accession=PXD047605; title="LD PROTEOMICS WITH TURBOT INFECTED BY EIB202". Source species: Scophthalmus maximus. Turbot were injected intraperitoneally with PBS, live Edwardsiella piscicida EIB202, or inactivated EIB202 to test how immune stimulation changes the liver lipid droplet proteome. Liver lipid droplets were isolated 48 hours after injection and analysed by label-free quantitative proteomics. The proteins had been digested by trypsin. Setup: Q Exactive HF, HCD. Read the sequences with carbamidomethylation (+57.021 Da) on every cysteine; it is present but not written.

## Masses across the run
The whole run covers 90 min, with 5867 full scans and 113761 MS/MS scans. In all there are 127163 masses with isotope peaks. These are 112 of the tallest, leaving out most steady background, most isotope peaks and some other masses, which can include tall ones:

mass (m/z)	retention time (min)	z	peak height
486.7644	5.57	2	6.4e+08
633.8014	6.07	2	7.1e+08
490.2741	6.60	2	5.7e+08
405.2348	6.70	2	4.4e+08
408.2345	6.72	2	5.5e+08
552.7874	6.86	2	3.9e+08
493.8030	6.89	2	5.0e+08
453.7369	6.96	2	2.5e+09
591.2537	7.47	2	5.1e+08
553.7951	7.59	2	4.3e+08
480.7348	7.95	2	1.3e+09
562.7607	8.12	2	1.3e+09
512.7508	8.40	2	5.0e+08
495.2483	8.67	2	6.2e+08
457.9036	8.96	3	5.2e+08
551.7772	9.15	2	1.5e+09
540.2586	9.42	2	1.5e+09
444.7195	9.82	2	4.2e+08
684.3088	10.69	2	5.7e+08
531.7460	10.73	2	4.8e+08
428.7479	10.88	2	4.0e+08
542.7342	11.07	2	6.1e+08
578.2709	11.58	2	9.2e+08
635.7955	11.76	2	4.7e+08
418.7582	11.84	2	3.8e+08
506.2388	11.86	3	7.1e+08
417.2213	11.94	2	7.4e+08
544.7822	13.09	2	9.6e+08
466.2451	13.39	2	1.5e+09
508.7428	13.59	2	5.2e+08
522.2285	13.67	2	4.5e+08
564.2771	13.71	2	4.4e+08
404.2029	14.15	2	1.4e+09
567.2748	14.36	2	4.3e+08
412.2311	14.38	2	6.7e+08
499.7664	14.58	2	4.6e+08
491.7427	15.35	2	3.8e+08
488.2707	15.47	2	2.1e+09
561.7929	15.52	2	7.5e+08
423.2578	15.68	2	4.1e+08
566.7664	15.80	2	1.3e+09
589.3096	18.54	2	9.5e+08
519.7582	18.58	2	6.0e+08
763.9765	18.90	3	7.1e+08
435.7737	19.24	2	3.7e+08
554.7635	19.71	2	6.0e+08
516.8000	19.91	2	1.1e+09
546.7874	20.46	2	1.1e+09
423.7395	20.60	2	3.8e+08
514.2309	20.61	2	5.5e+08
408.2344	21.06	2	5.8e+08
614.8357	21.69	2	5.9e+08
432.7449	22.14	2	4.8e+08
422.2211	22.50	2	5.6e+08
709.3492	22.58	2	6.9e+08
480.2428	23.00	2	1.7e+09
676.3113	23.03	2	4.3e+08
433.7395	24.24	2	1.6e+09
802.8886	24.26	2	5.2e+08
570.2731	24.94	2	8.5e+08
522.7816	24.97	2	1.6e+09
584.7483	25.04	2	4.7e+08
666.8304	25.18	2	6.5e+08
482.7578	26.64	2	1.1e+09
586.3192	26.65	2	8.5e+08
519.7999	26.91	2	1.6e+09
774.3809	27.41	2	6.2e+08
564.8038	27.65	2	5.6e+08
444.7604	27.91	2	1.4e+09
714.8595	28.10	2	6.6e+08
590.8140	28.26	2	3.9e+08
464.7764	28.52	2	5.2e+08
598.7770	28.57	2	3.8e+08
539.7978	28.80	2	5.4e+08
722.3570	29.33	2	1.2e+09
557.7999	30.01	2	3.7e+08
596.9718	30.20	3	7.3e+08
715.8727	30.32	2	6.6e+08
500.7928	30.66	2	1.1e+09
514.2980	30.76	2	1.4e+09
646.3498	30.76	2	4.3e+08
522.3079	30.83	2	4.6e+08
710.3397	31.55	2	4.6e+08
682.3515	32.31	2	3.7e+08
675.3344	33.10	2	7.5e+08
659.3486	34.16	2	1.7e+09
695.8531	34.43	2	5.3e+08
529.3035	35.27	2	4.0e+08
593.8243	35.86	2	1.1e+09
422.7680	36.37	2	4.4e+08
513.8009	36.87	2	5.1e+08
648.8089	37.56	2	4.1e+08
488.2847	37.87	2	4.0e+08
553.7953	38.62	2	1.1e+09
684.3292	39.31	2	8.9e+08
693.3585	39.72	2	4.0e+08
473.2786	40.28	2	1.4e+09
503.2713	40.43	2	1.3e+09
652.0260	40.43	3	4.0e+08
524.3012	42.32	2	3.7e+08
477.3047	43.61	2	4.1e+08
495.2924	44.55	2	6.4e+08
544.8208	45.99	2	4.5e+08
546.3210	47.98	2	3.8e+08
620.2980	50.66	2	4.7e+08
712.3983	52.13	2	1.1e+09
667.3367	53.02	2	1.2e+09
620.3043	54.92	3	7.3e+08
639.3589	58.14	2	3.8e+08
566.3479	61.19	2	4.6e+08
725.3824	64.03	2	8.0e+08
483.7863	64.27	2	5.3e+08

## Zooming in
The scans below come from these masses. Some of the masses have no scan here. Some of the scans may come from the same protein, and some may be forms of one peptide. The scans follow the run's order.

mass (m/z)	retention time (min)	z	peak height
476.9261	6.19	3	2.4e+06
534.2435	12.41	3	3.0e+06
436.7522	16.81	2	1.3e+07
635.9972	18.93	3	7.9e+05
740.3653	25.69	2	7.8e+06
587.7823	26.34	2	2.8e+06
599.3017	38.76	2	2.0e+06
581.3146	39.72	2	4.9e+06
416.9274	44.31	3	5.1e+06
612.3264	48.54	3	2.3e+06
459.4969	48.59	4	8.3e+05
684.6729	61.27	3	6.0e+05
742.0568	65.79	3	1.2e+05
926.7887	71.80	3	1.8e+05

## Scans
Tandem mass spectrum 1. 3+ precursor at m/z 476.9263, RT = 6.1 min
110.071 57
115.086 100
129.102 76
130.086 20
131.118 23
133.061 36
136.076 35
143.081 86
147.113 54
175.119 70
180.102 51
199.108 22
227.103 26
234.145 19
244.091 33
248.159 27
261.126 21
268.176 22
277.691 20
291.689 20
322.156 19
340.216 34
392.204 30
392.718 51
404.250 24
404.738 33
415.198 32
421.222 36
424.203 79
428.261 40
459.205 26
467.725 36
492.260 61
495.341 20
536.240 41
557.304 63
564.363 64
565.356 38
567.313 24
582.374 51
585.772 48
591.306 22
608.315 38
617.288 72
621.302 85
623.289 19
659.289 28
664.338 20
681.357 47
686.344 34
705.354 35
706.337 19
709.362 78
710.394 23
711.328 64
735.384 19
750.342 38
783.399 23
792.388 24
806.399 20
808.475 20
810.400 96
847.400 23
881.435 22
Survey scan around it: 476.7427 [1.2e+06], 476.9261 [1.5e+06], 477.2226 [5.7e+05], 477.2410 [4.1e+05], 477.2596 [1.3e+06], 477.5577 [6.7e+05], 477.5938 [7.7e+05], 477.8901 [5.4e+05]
Peptide candidates: {"KRPISPEEAVM(ox)R": 0.99}
Ions assigned: 175.12 [y1]; 268.18 [b2-NH3]; 291.69 [b5++]; 322.16 [y2]; 340.22 [b6++]; 392.20 [y7-CH4SO++]; 404.74 [b7++]; 415.20 [y7-H2O++]; 421.22 [y3]; 424.20 [y7++]; 428.26 [y4-CH4SO]; 459.21 [y8-NH3++]; 467.73 [y8++]; 492.26 [y4]; 495.34 [b4]; 557.30 [y5-CH4SO]; 564.36 [b5-H2O]; 582.37 [b5]; 621.30 [y5]; 686.34 [y6-CH4SO]; 750.34 [y6]; 783.40 [y7-CH4SO]; 808.48 [b7]; 847.40 [y7]
Another precursor seems to contribute: AAENYGVTK, charge 2, m/z 476.74; its peaks: 143.08 [b2]; 147.11 [y1]; 248.16 [y2]; 404.25 [y4]; 567.31 [y5]; 681.36 [y6]; 810.40 [y7]; 881.44 [y8]

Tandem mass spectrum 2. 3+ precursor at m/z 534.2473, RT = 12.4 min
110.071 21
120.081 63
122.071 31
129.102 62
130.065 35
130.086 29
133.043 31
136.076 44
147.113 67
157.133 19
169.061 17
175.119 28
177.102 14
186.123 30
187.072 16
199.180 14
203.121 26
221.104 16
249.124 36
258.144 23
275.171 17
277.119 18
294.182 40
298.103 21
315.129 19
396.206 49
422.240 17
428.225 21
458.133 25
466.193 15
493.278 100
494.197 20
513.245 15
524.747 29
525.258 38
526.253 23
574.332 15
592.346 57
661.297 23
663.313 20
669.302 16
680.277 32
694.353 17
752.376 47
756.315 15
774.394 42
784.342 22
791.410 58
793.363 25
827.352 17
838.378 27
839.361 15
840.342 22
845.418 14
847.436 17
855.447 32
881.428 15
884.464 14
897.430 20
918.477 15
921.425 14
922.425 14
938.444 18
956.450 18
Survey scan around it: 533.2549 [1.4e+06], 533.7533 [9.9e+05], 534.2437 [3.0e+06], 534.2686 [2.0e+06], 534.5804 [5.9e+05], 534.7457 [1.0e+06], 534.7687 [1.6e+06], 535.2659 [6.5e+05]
Peptide candidates: {"VDTHIHAASCM(ox)SQK": 0.90}
Ions assigned: 110.07 [imm. H]; 129.10 [y1-H2O]; 130.09 [y1-NH3]; 133.04 [imm. C(cam)]; 147.11 [y1]; 258.14 [y2-NH3]; 275.17 [y2]; 756.32 [y6]; 774.39 [b7]; 827.35 [y7]; 845.42 [b8]

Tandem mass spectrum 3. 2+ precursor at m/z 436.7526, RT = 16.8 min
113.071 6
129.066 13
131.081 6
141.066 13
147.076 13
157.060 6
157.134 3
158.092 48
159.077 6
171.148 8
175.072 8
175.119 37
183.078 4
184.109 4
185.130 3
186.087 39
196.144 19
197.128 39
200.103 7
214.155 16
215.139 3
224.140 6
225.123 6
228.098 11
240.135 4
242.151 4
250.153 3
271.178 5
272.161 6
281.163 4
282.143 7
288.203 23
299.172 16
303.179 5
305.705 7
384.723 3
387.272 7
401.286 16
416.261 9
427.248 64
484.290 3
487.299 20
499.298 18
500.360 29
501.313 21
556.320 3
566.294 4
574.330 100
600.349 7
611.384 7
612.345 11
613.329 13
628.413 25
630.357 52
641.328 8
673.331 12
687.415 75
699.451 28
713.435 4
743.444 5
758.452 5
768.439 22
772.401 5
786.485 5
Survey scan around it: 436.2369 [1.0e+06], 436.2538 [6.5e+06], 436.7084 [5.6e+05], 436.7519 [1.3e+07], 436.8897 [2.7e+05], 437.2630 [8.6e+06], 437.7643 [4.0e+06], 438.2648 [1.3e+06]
Peptide candidates: {"NALSALQR": 0.99}
Ions assigned: 158.09 [a2]; 175.12 [y1]; 186.09 [b2]; 271.18 [a3]; 281.16 [b3-H2O]; 282.14 [b3-NH3]; 299.17 [b3]; 303.18 [y2]; 416.26 [y3]; 487.30 [y4]; 556.32 [y5-H2O]; 574.33 [y5]; 687.42 [y6]; 758.45 [y7]
Another precursor seems to contribute: SALTPGGLR, charge 2, m/z 436.25; its peaks: 159.08 [b2]; 272.16 [b3]; 288.20 [y2]; 499.30 [y5]; 600.35 [y6]; 713.44 [y7]

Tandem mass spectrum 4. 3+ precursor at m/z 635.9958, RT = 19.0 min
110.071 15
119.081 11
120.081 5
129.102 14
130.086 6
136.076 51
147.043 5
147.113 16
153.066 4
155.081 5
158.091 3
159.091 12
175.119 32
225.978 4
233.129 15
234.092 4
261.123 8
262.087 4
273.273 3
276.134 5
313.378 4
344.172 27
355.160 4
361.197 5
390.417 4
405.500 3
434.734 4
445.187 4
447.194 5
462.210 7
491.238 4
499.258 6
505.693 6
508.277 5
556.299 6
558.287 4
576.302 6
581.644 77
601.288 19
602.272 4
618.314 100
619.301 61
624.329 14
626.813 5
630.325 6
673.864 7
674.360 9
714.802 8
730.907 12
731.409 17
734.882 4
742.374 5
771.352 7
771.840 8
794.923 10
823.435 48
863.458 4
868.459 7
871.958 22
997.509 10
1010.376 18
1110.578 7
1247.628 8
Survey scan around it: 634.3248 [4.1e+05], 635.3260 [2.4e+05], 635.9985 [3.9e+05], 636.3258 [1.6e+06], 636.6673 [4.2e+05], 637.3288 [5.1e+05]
Peptide candidates: {"YPGEIVHIEHGQGQTLK": 0.99}
Ions assigned: 110.07 [imm. H]; 129.10 [y1-H2O]; 130.09 [y1-NH3]; 136.08 [imm. Y]; 147.11 [y1]; 233.13 [a2]; 261.12 [b2]; 434.73 [y8++]; 447.19 [b4]; 499.26 [y9++]; 581.64 [y16+++]; 624.33 [y11++]; 630.33 [parent-NH3+++]; 673.86 [y12++]; 674.36 [y12++ isotope]; 731.41 [y7]; 794.92 [y14++]; 823.44 [y15++]; 863.46 [y16-NH3++]; 868.46 [y8]; 871.96 [y16++]; 997.51 [y9]; 1110.58 [y10]; 1247.63 [y11]

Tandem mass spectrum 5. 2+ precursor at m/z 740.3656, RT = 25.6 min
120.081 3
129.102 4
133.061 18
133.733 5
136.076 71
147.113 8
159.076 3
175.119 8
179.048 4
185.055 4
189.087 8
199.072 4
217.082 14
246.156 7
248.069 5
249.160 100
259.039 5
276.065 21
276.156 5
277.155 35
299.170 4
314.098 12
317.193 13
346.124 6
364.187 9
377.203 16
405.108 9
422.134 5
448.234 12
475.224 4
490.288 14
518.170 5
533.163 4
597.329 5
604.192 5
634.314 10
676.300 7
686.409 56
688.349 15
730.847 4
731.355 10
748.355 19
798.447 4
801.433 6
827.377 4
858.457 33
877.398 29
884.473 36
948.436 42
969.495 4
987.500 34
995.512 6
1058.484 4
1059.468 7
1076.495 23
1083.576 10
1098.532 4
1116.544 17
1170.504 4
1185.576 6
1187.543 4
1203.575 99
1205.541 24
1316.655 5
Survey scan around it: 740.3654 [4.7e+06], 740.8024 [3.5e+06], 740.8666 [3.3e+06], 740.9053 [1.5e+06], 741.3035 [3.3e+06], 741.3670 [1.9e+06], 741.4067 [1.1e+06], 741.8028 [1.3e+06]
Peptide candidates: {"YLSEEGDPVLTEK": 0.99}
Ions assigned: 129.10 [y1-H2O]; 136.08 [imm. Y]; 147.11 [y1]; 189.09 [internal SE-CO]; 199.07 [internal SE-H2O]; 217.08 [internal SE]; 249.16 [a2]; 276.16 [y2]; 277.16 [b2]; 346.12 [internal SEE]; 364.19 [b3]; 377.20 [y3]; 475.22 [b4-H2O]; 490.29 [y4]; 686.41 [y6]; 731.36 [parent-H2O++]; 801.43 [y7]; 858.46 [y8]; 969.50 [y9-H2O]; 987.50 [y9]; 1098.53 [y10-H2O]; 1116.54 [y10]; 1203.58 [y11]; 1316.66 [y12]
Another precursor seems to contribute: DCEQAENWMAAR, charge 2, m/z 740.80; its peaks: 175.12 [y1]; 246.16 [y2]; 276.07 [b2]; 317.19 [y3]; 405.11 [b3]; 448.23 [y4]; 533.16 [b4]; 634.31 [y5]; 748.36 [y6]; 877.40 [y7]; 948.44 [y8]; 1076.50 [y9]; 1205.54 [y10]

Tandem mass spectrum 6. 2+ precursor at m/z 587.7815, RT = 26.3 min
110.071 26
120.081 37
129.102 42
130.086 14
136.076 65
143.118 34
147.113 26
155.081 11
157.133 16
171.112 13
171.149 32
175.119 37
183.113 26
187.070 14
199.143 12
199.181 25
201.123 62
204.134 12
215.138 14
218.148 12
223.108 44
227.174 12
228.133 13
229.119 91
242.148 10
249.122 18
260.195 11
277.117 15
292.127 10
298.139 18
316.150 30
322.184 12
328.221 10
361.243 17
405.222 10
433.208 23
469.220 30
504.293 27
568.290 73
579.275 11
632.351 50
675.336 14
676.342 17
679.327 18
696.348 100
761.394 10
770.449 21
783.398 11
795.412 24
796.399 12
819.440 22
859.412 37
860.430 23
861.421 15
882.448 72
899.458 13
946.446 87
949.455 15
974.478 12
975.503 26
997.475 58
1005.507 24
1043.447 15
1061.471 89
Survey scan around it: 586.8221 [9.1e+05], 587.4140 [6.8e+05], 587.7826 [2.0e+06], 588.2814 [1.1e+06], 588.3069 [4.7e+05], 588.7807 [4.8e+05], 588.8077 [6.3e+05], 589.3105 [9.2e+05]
Peptide candidates: {"IDSYQVM(ox)FR": 0.99}
Ions assigned: 120.08 [imm. F]; 136.08 [imm. Y]; 175.12 [y1]; 201.12 [a2]; 228.13 [internal QV]; 229.12 [b2]; 292.13 [internal YQ]; 298.14 [b3-H2O]; 316.15 [b3]; 322.18 [y2]; 405.22 [y3-CH4SO]; 469.22 [y3]; 504.29 [y4-CH4SO]; 568.29 [y4]; 632.35 [y5-CH4SO]; 679.33 [y5-NH3]; 696.35 [y5]; 795.41 [y6-CH4SO]; 859.41 [y6]; 882.45 [y7-CH4SO]; 946.45 [y7]; 997.48 [y8-CH4SO]; 1061.47 [y8]

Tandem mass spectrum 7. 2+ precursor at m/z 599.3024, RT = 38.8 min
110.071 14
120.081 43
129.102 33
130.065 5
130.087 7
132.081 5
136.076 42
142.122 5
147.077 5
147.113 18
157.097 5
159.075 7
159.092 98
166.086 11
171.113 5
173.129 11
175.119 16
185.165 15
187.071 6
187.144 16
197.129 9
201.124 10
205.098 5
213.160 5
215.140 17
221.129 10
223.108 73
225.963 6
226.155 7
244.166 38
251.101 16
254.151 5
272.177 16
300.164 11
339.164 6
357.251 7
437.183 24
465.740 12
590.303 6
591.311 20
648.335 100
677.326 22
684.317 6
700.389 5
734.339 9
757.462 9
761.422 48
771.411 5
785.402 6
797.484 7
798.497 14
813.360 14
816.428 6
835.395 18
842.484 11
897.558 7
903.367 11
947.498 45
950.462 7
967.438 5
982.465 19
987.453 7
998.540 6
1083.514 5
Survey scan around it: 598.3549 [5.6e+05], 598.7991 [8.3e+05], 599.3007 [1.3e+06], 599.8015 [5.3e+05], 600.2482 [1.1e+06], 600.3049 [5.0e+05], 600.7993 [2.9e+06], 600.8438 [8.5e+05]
Peptide candidates: {"SYWLGPSYPK": 0.99}
Ions assigned: 129.10 [y1-H2O]; 130.09 [y1-NH3]; 136.08 [imm. Y]; 147.11 [y1]; 159.09 [imm. W]; 171.11 [internal LG]; 223.11 [a2]; 226.16 [y2-H2O]; 244.17 [y2]; 251.10 [b2]; 437.18 [b3]; 465.74 [y8-NH3++]; 590.30 [parent-H2O++]; 591.31 [y5]; 648.34 [y6]; 761.42 [y7]; 947.50 [y8]

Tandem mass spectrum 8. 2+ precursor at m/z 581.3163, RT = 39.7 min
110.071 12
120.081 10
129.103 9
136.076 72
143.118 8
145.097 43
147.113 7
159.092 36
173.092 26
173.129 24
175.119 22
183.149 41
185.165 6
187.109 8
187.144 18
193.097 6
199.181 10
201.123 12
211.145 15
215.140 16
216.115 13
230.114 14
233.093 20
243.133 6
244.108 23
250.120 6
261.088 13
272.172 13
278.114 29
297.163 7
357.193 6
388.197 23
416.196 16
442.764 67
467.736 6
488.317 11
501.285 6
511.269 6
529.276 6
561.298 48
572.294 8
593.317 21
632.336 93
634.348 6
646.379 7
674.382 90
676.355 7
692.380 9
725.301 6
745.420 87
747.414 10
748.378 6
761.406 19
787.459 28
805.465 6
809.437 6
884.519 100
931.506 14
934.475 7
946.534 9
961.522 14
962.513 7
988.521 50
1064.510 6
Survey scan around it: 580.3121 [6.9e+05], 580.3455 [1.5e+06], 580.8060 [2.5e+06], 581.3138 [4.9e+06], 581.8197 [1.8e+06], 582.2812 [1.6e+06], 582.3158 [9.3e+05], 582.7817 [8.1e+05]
Peptide candidates: {"YNPIGESILR": 0.99}
Ions assigned: 136.08 [imm. Y]; 175.12 [y1]; 250.12 [a2]; 261.09 [b2-NH3]; 278.11 [b2]; 442.76 [y8++]; 488.32 [y4]; 674.38 [y6]; 787.46 [y7]; 884.52 [y8]

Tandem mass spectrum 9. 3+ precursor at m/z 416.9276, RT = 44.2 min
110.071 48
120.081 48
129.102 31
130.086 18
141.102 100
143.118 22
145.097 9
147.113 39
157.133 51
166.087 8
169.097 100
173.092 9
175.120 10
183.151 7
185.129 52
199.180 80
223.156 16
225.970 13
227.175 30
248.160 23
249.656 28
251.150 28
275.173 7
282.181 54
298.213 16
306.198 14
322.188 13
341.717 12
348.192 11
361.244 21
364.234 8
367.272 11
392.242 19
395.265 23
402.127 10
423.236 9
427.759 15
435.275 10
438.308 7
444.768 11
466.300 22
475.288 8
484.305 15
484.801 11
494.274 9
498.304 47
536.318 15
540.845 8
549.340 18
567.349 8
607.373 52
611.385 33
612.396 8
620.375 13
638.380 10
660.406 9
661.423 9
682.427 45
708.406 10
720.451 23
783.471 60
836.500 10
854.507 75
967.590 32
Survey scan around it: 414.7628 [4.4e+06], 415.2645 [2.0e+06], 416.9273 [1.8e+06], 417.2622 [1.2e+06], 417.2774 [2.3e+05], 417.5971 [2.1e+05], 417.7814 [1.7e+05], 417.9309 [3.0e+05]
Peptide candidates: {"PALLATALHITK": 0.99}
Ions assigned: 110.07 [imm. H]; 129.10 [y1-H2O]; 130.09 [y1-NH3]; 141.10 [a2]; 145.10 [internal AT-CO]; 147.11 [y1]; 157.13 [internal AL-CO]; 169.10 [b2]; 173.09 [internal AT]; 185.13 [internal AL]; 199.18 [internal LL-CO]; 223.16 [internal LH-CO]; 227.18 [internal LL]; 248.16 [y2]; 249.66 [y4++]; 251.15 [internal LH]; 282.18 [b3]; 298.21 [internal ALL]; 306.20 [y5++]; 322.19 [internal ALH]; 341.72 [y6++]; 361.24 [y3]; 364.23 [internal LHI]; 367.27 [a4]; 392.24 [y7++]; 395.27 [b4]; 423.24 [internal TALH]; 427.76 [y8++]; 435.28 [internal ALHI]; 438.31 [a5]; 444.77 [b9++]; 466.30 [b5]; 475.29 [y9-H2O++]; 484.31 [y9++]; 498.30 [y4]; 540.85 [y10++]; 549.34 [b6-H2O]; 567.35 [b6]; 611.39 [y5]; 620.38 [b7-H2O]; 638.38 [b7]; 682.43 [y6]; 783.47 [y7]; 836.50 [y8-H2O]; 854.51 [y8]; 967.59 [y9]

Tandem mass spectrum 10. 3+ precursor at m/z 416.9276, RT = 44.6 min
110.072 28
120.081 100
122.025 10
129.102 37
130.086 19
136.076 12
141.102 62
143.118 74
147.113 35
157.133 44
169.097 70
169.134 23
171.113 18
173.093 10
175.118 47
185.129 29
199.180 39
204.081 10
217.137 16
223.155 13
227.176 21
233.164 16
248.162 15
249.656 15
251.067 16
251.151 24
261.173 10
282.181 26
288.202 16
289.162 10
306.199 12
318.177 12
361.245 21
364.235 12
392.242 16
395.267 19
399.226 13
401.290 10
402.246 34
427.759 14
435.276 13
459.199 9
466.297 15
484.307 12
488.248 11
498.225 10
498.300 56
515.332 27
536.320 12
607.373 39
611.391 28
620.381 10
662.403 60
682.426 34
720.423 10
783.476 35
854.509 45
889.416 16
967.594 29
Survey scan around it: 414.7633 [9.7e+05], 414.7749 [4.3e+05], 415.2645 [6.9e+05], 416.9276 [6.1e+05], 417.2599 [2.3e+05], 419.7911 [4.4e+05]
The same precursor as scan 9 and at about the same time. Recurring here: scan 9's y5++, y6, y7, y7++, y8, y8++, y9 and y9++.
Peptide candidates: {"PALLATALHITK": 0.99}
Ions assigned: 110.07 [imm. H]; 129.10 [y1-H2O]; 130.09 [y1-NH3]; 141.10 [a2]; 147.11 [y1]; 157.13 [internal AL-CO]; 169.10 [b2]; 173.09 [internal AT]; 185.13 [internal AL]; 199.18 [internal LL-CO]; 223.16 [internal LH-CO]; 227.18 [internal LL]; 248.16 [y2]; 249.66 [y4++]; 251.15 [internal LH]; 282.18 [b3]; 306.20 [y5++]; 361.25 [y3]; 364.24 [internal LHI]; 392.24 [y7++]; 395.27 [b4]; 427.76 [y8++]; 466.30 [b5]; 484.31 [y9++]; 498.30 [y4]; 611.39 [y5]; 620.38 [b7-H2O]; 682.43 [y6]; 783.48 [y7]; 854.51 [y8]; 967.59 [y9]

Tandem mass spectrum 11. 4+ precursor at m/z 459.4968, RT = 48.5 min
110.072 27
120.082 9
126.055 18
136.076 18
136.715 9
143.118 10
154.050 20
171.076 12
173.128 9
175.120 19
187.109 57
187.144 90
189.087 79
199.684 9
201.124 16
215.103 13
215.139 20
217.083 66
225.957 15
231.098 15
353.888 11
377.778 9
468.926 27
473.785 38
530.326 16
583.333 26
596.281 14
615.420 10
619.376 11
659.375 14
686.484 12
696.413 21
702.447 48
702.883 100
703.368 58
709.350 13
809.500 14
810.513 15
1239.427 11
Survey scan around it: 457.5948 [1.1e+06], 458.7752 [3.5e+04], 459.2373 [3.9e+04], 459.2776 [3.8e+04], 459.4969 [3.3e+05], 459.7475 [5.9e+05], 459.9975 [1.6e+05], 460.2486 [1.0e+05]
Peptide candidates: {"SETLSEELHLITHAVR": 0.99}
Ions assigned: 110.07 [imm. H]; 173.13 [internal LS-CO]; 175.12 [y1]; 187.14 [internal TL-CO]; 189.09 [a2]; 201.12 [internal LS]; 215.14 [internal TL]; 217.08 [b2]; 231.10 [internal ET]; 353.89 [y9+++]; 468.93 [y12+++]; 473.79 [y8++]; 530.33 [y9++]; 583.33 [y5]; 659.38 [y11++]; 696.41 [y6]; 702.88 [y12++]; 809.50 [y7]

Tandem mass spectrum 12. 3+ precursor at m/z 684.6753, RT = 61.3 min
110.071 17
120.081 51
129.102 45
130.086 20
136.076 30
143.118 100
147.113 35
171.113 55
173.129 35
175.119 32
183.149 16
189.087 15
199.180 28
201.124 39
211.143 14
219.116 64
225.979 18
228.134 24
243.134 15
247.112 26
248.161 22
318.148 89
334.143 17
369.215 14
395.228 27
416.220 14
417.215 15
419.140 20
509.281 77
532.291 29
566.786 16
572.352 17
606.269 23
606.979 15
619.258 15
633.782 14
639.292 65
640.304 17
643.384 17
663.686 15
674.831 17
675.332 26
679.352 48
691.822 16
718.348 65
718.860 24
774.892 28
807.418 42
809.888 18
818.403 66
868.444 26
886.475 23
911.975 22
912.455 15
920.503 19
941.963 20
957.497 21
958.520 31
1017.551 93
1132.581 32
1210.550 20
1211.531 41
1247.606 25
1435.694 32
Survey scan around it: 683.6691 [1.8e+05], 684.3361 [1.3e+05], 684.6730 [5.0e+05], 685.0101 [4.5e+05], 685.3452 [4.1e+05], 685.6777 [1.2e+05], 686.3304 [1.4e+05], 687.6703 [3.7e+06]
Peptide candidates: {"GLM(ox)VSLSTDDPLQFHFTK": 0.99}
Ions assigned: 110.07 [imm. H]; 120.08 [imm. F]; 129.10 [y1-H2O]; 130.09 [y1-NH3]; 143.12 [a2]; 147.11 [y1]; 171.11 [b2]; 173.13 [internal SL-CO]; 183.15 [internal PL-CO]; 189.09 [internal ST]; 201.12 [internal SL]; 211.14 [internal PL]; 219.12 [internal M(ox)V-CO]; 247.11 [internal M(ox)V]; 248.16 [y2]; 318.15 [b3]; 334.14 [internal M(ox)VS]; 395.23 [y3]; 417.22 [b4]; 419.14 [internal STDD]; 509.28 [y8++]; 532.29 [y4]; 566.79 [y9++]; 674.83 [y11++]; 675.33 [y11++ isotope]; 679.35 [y5]; 718.35 [y12++]; 774.89 [y13++]; 807.42 [y6]; 809.89 [y14-NH3++]; 818.40 [y14++]; 920.50 [y7]; 1017.55 [y8]; 1132.58 [y9]; 1247.61 [y10]; 1435.69 [y12]

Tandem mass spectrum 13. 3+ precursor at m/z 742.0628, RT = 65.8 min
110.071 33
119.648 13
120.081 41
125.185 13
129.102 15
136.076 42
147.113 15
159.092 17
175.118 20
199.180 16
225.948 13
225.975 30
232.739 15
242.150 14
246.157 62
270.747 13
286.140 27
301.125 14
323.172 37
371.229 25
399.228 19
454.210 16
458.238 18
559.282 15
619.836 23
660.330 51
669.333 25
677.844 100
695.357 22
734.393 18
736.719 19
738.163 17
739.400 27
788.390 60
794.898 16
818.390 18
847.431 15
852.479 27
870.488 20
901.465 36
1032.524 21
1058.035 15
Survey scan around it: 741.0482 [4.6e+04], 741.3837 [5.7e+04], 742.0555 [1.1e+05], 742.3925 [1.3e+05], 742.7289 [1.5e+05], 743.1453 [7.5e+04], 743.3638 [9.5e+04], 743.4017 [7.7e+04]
Peptide candidates: {"IGDILSGTIPPQMLQTTPDAR": 0.99}
Ions assigned: 175.12 [y1]; 242.15 [internal LQ]; 246.16 [y2]; 286.14 [b3]; 323.17 [internal PPQ]; 371.23 [a4]; 399.23 [b4]; 454.21 [internal PPQM]; 458.24 [y4]; 559.28 [y5]; 660.33 [y6]; 669.33 [y12-NH3++]; 677.84 [y12++]; 695.36 [internal PPQMLQ]; 734.39 [y13++]; 739.40 [b8-H2O]; 788.39 [y7]; 852.48 [b9-H2O]; 870.49 [b9]; 901.47 [y8]; 1032.52 [y9]

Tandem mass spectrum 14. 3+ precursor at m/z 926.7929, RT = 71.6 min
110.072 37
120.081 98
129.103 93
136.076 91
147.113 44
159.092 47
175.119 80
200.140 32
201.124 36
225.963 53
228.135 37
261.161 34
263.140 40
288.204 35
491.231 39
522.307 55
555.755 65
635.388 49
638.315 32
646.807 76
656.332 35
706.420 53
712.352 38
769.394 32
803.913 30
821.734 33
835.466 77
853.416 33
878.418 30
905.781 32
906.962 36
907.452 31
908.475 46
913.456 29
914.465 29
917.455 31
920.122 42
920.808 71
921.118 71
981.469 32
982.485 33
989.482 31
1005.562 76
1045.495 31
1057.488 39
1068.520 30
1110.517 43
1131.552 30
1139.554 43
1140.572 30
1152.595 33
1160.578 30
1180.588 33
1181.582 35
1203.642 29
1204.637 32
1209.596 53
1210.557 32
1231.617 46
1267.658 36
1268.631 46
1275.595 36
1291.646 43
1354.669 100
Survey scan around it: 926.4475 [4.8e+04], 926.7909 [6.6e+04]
Peptide candidates: {"CGAVHISQQEVTLSDM(ox)GLEALSFLR as its M+1 isotope": 0.99}
Ions assigned: 110.07 [imm. H]; 120.08 [imm. F]; 175.12 [y1]; 228.14 [internal GAV]; 288.20 [y2]; 491.23 [b9++]; 522.31 [y4]; 555.76 [b10++]; 635.39 [y5]; 638.32 [b6]; 646.81 [b12-H2O++]; 706.42 [y6]; 712.35 [b13++]; 835.47 [y7]; 981.47 [b9]; 1005.56 [y9]; 1110.52 [b10]; 1152.60 [y10]; 1203.64 [y11-CH4SO]; 1204.64 [y11-CH4SO isotope]; 1267.66 [y11]; 1354.67 [y12]

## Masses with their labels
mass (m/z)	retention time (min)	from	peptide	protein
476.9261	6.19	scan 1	KRPISPEEAVM(ox)R	Putative dihydroxyacetone phosphate acyltransferase (A0A2U9CTF1)
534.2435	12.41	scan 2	VDTHIHAASCM(ox)SQK	a variant or close relative of AMP deaminase (A0A6A4SS43)
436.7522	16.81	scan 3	NALSALQR	Putative dihydroxyacetone phosphate acyltransferase (A0A2U9CTF1)
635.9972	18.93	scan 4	YPGEIVHIEHGQGQTLK	AMP deaminase (A0A6A4SS43)
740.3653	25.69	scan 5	YLSEEGDPVLTEK	Putative dihydroxyacetone phosphate acyltransferase (A0A2U9CTF1)
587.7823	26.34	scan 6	IDSYQVM(ox)FR	Putative dihydroxyacetone phosphate acyltransferase (A0A2U9CTF1)
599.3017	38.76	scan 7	SYWLGPSYPK	AMP deaminase (A0A6A4SS43)
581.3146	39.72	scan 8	YNPIGESILR	AMP deaminase (A0A6A4SS43)
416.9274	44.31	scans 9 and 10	PALLATALHITK	Putative dihydroxyacetone phosphate acyltransferase (A0A2U9CTF1)
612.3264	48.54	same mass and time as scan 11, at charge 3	SETLSEELHLITHAVR	AMP deaminase (A0A6A4SS43)
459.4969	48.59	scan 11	SETLSEELHLITHAVR	AMP deaminase (A0A6A4SS43)
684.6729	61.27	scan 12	GLM(ox)VSLSTDDPLQFHFTK	AMP deaminase (A0A6A4SS43)
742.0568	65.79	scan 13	IGDILSGTIPPQMLQTTPDAR	Putative dihydroxyacetone phosphate acyltransferase (A0A2U9CTF1)
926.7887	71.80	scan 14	CGAVHISQQEVTLSDM(ox)GLEALSFLR as its M+1 isotope	Putative dihydroxyacetone phosphate acyltransferase (A0A2U9CTF1)

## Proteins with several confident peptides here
- Scans 1, 3, 5, 6, 9, 10, 13 and 14: 7 peptides of Putative dihydroxyacetone phosphate acyltransferase (SMAX5B_008248, A0A2U9CTF1). These scans cover residues 489-500, 522-533, 576-600, 607-628, 660-667 and 692-712 of its 713 residues.
- Scans 2, 4, 7, 8, 11 and 12: 6 peptides of AMP deaminase (F2P81_012706, A0A6A4SS43) or of its close relatives.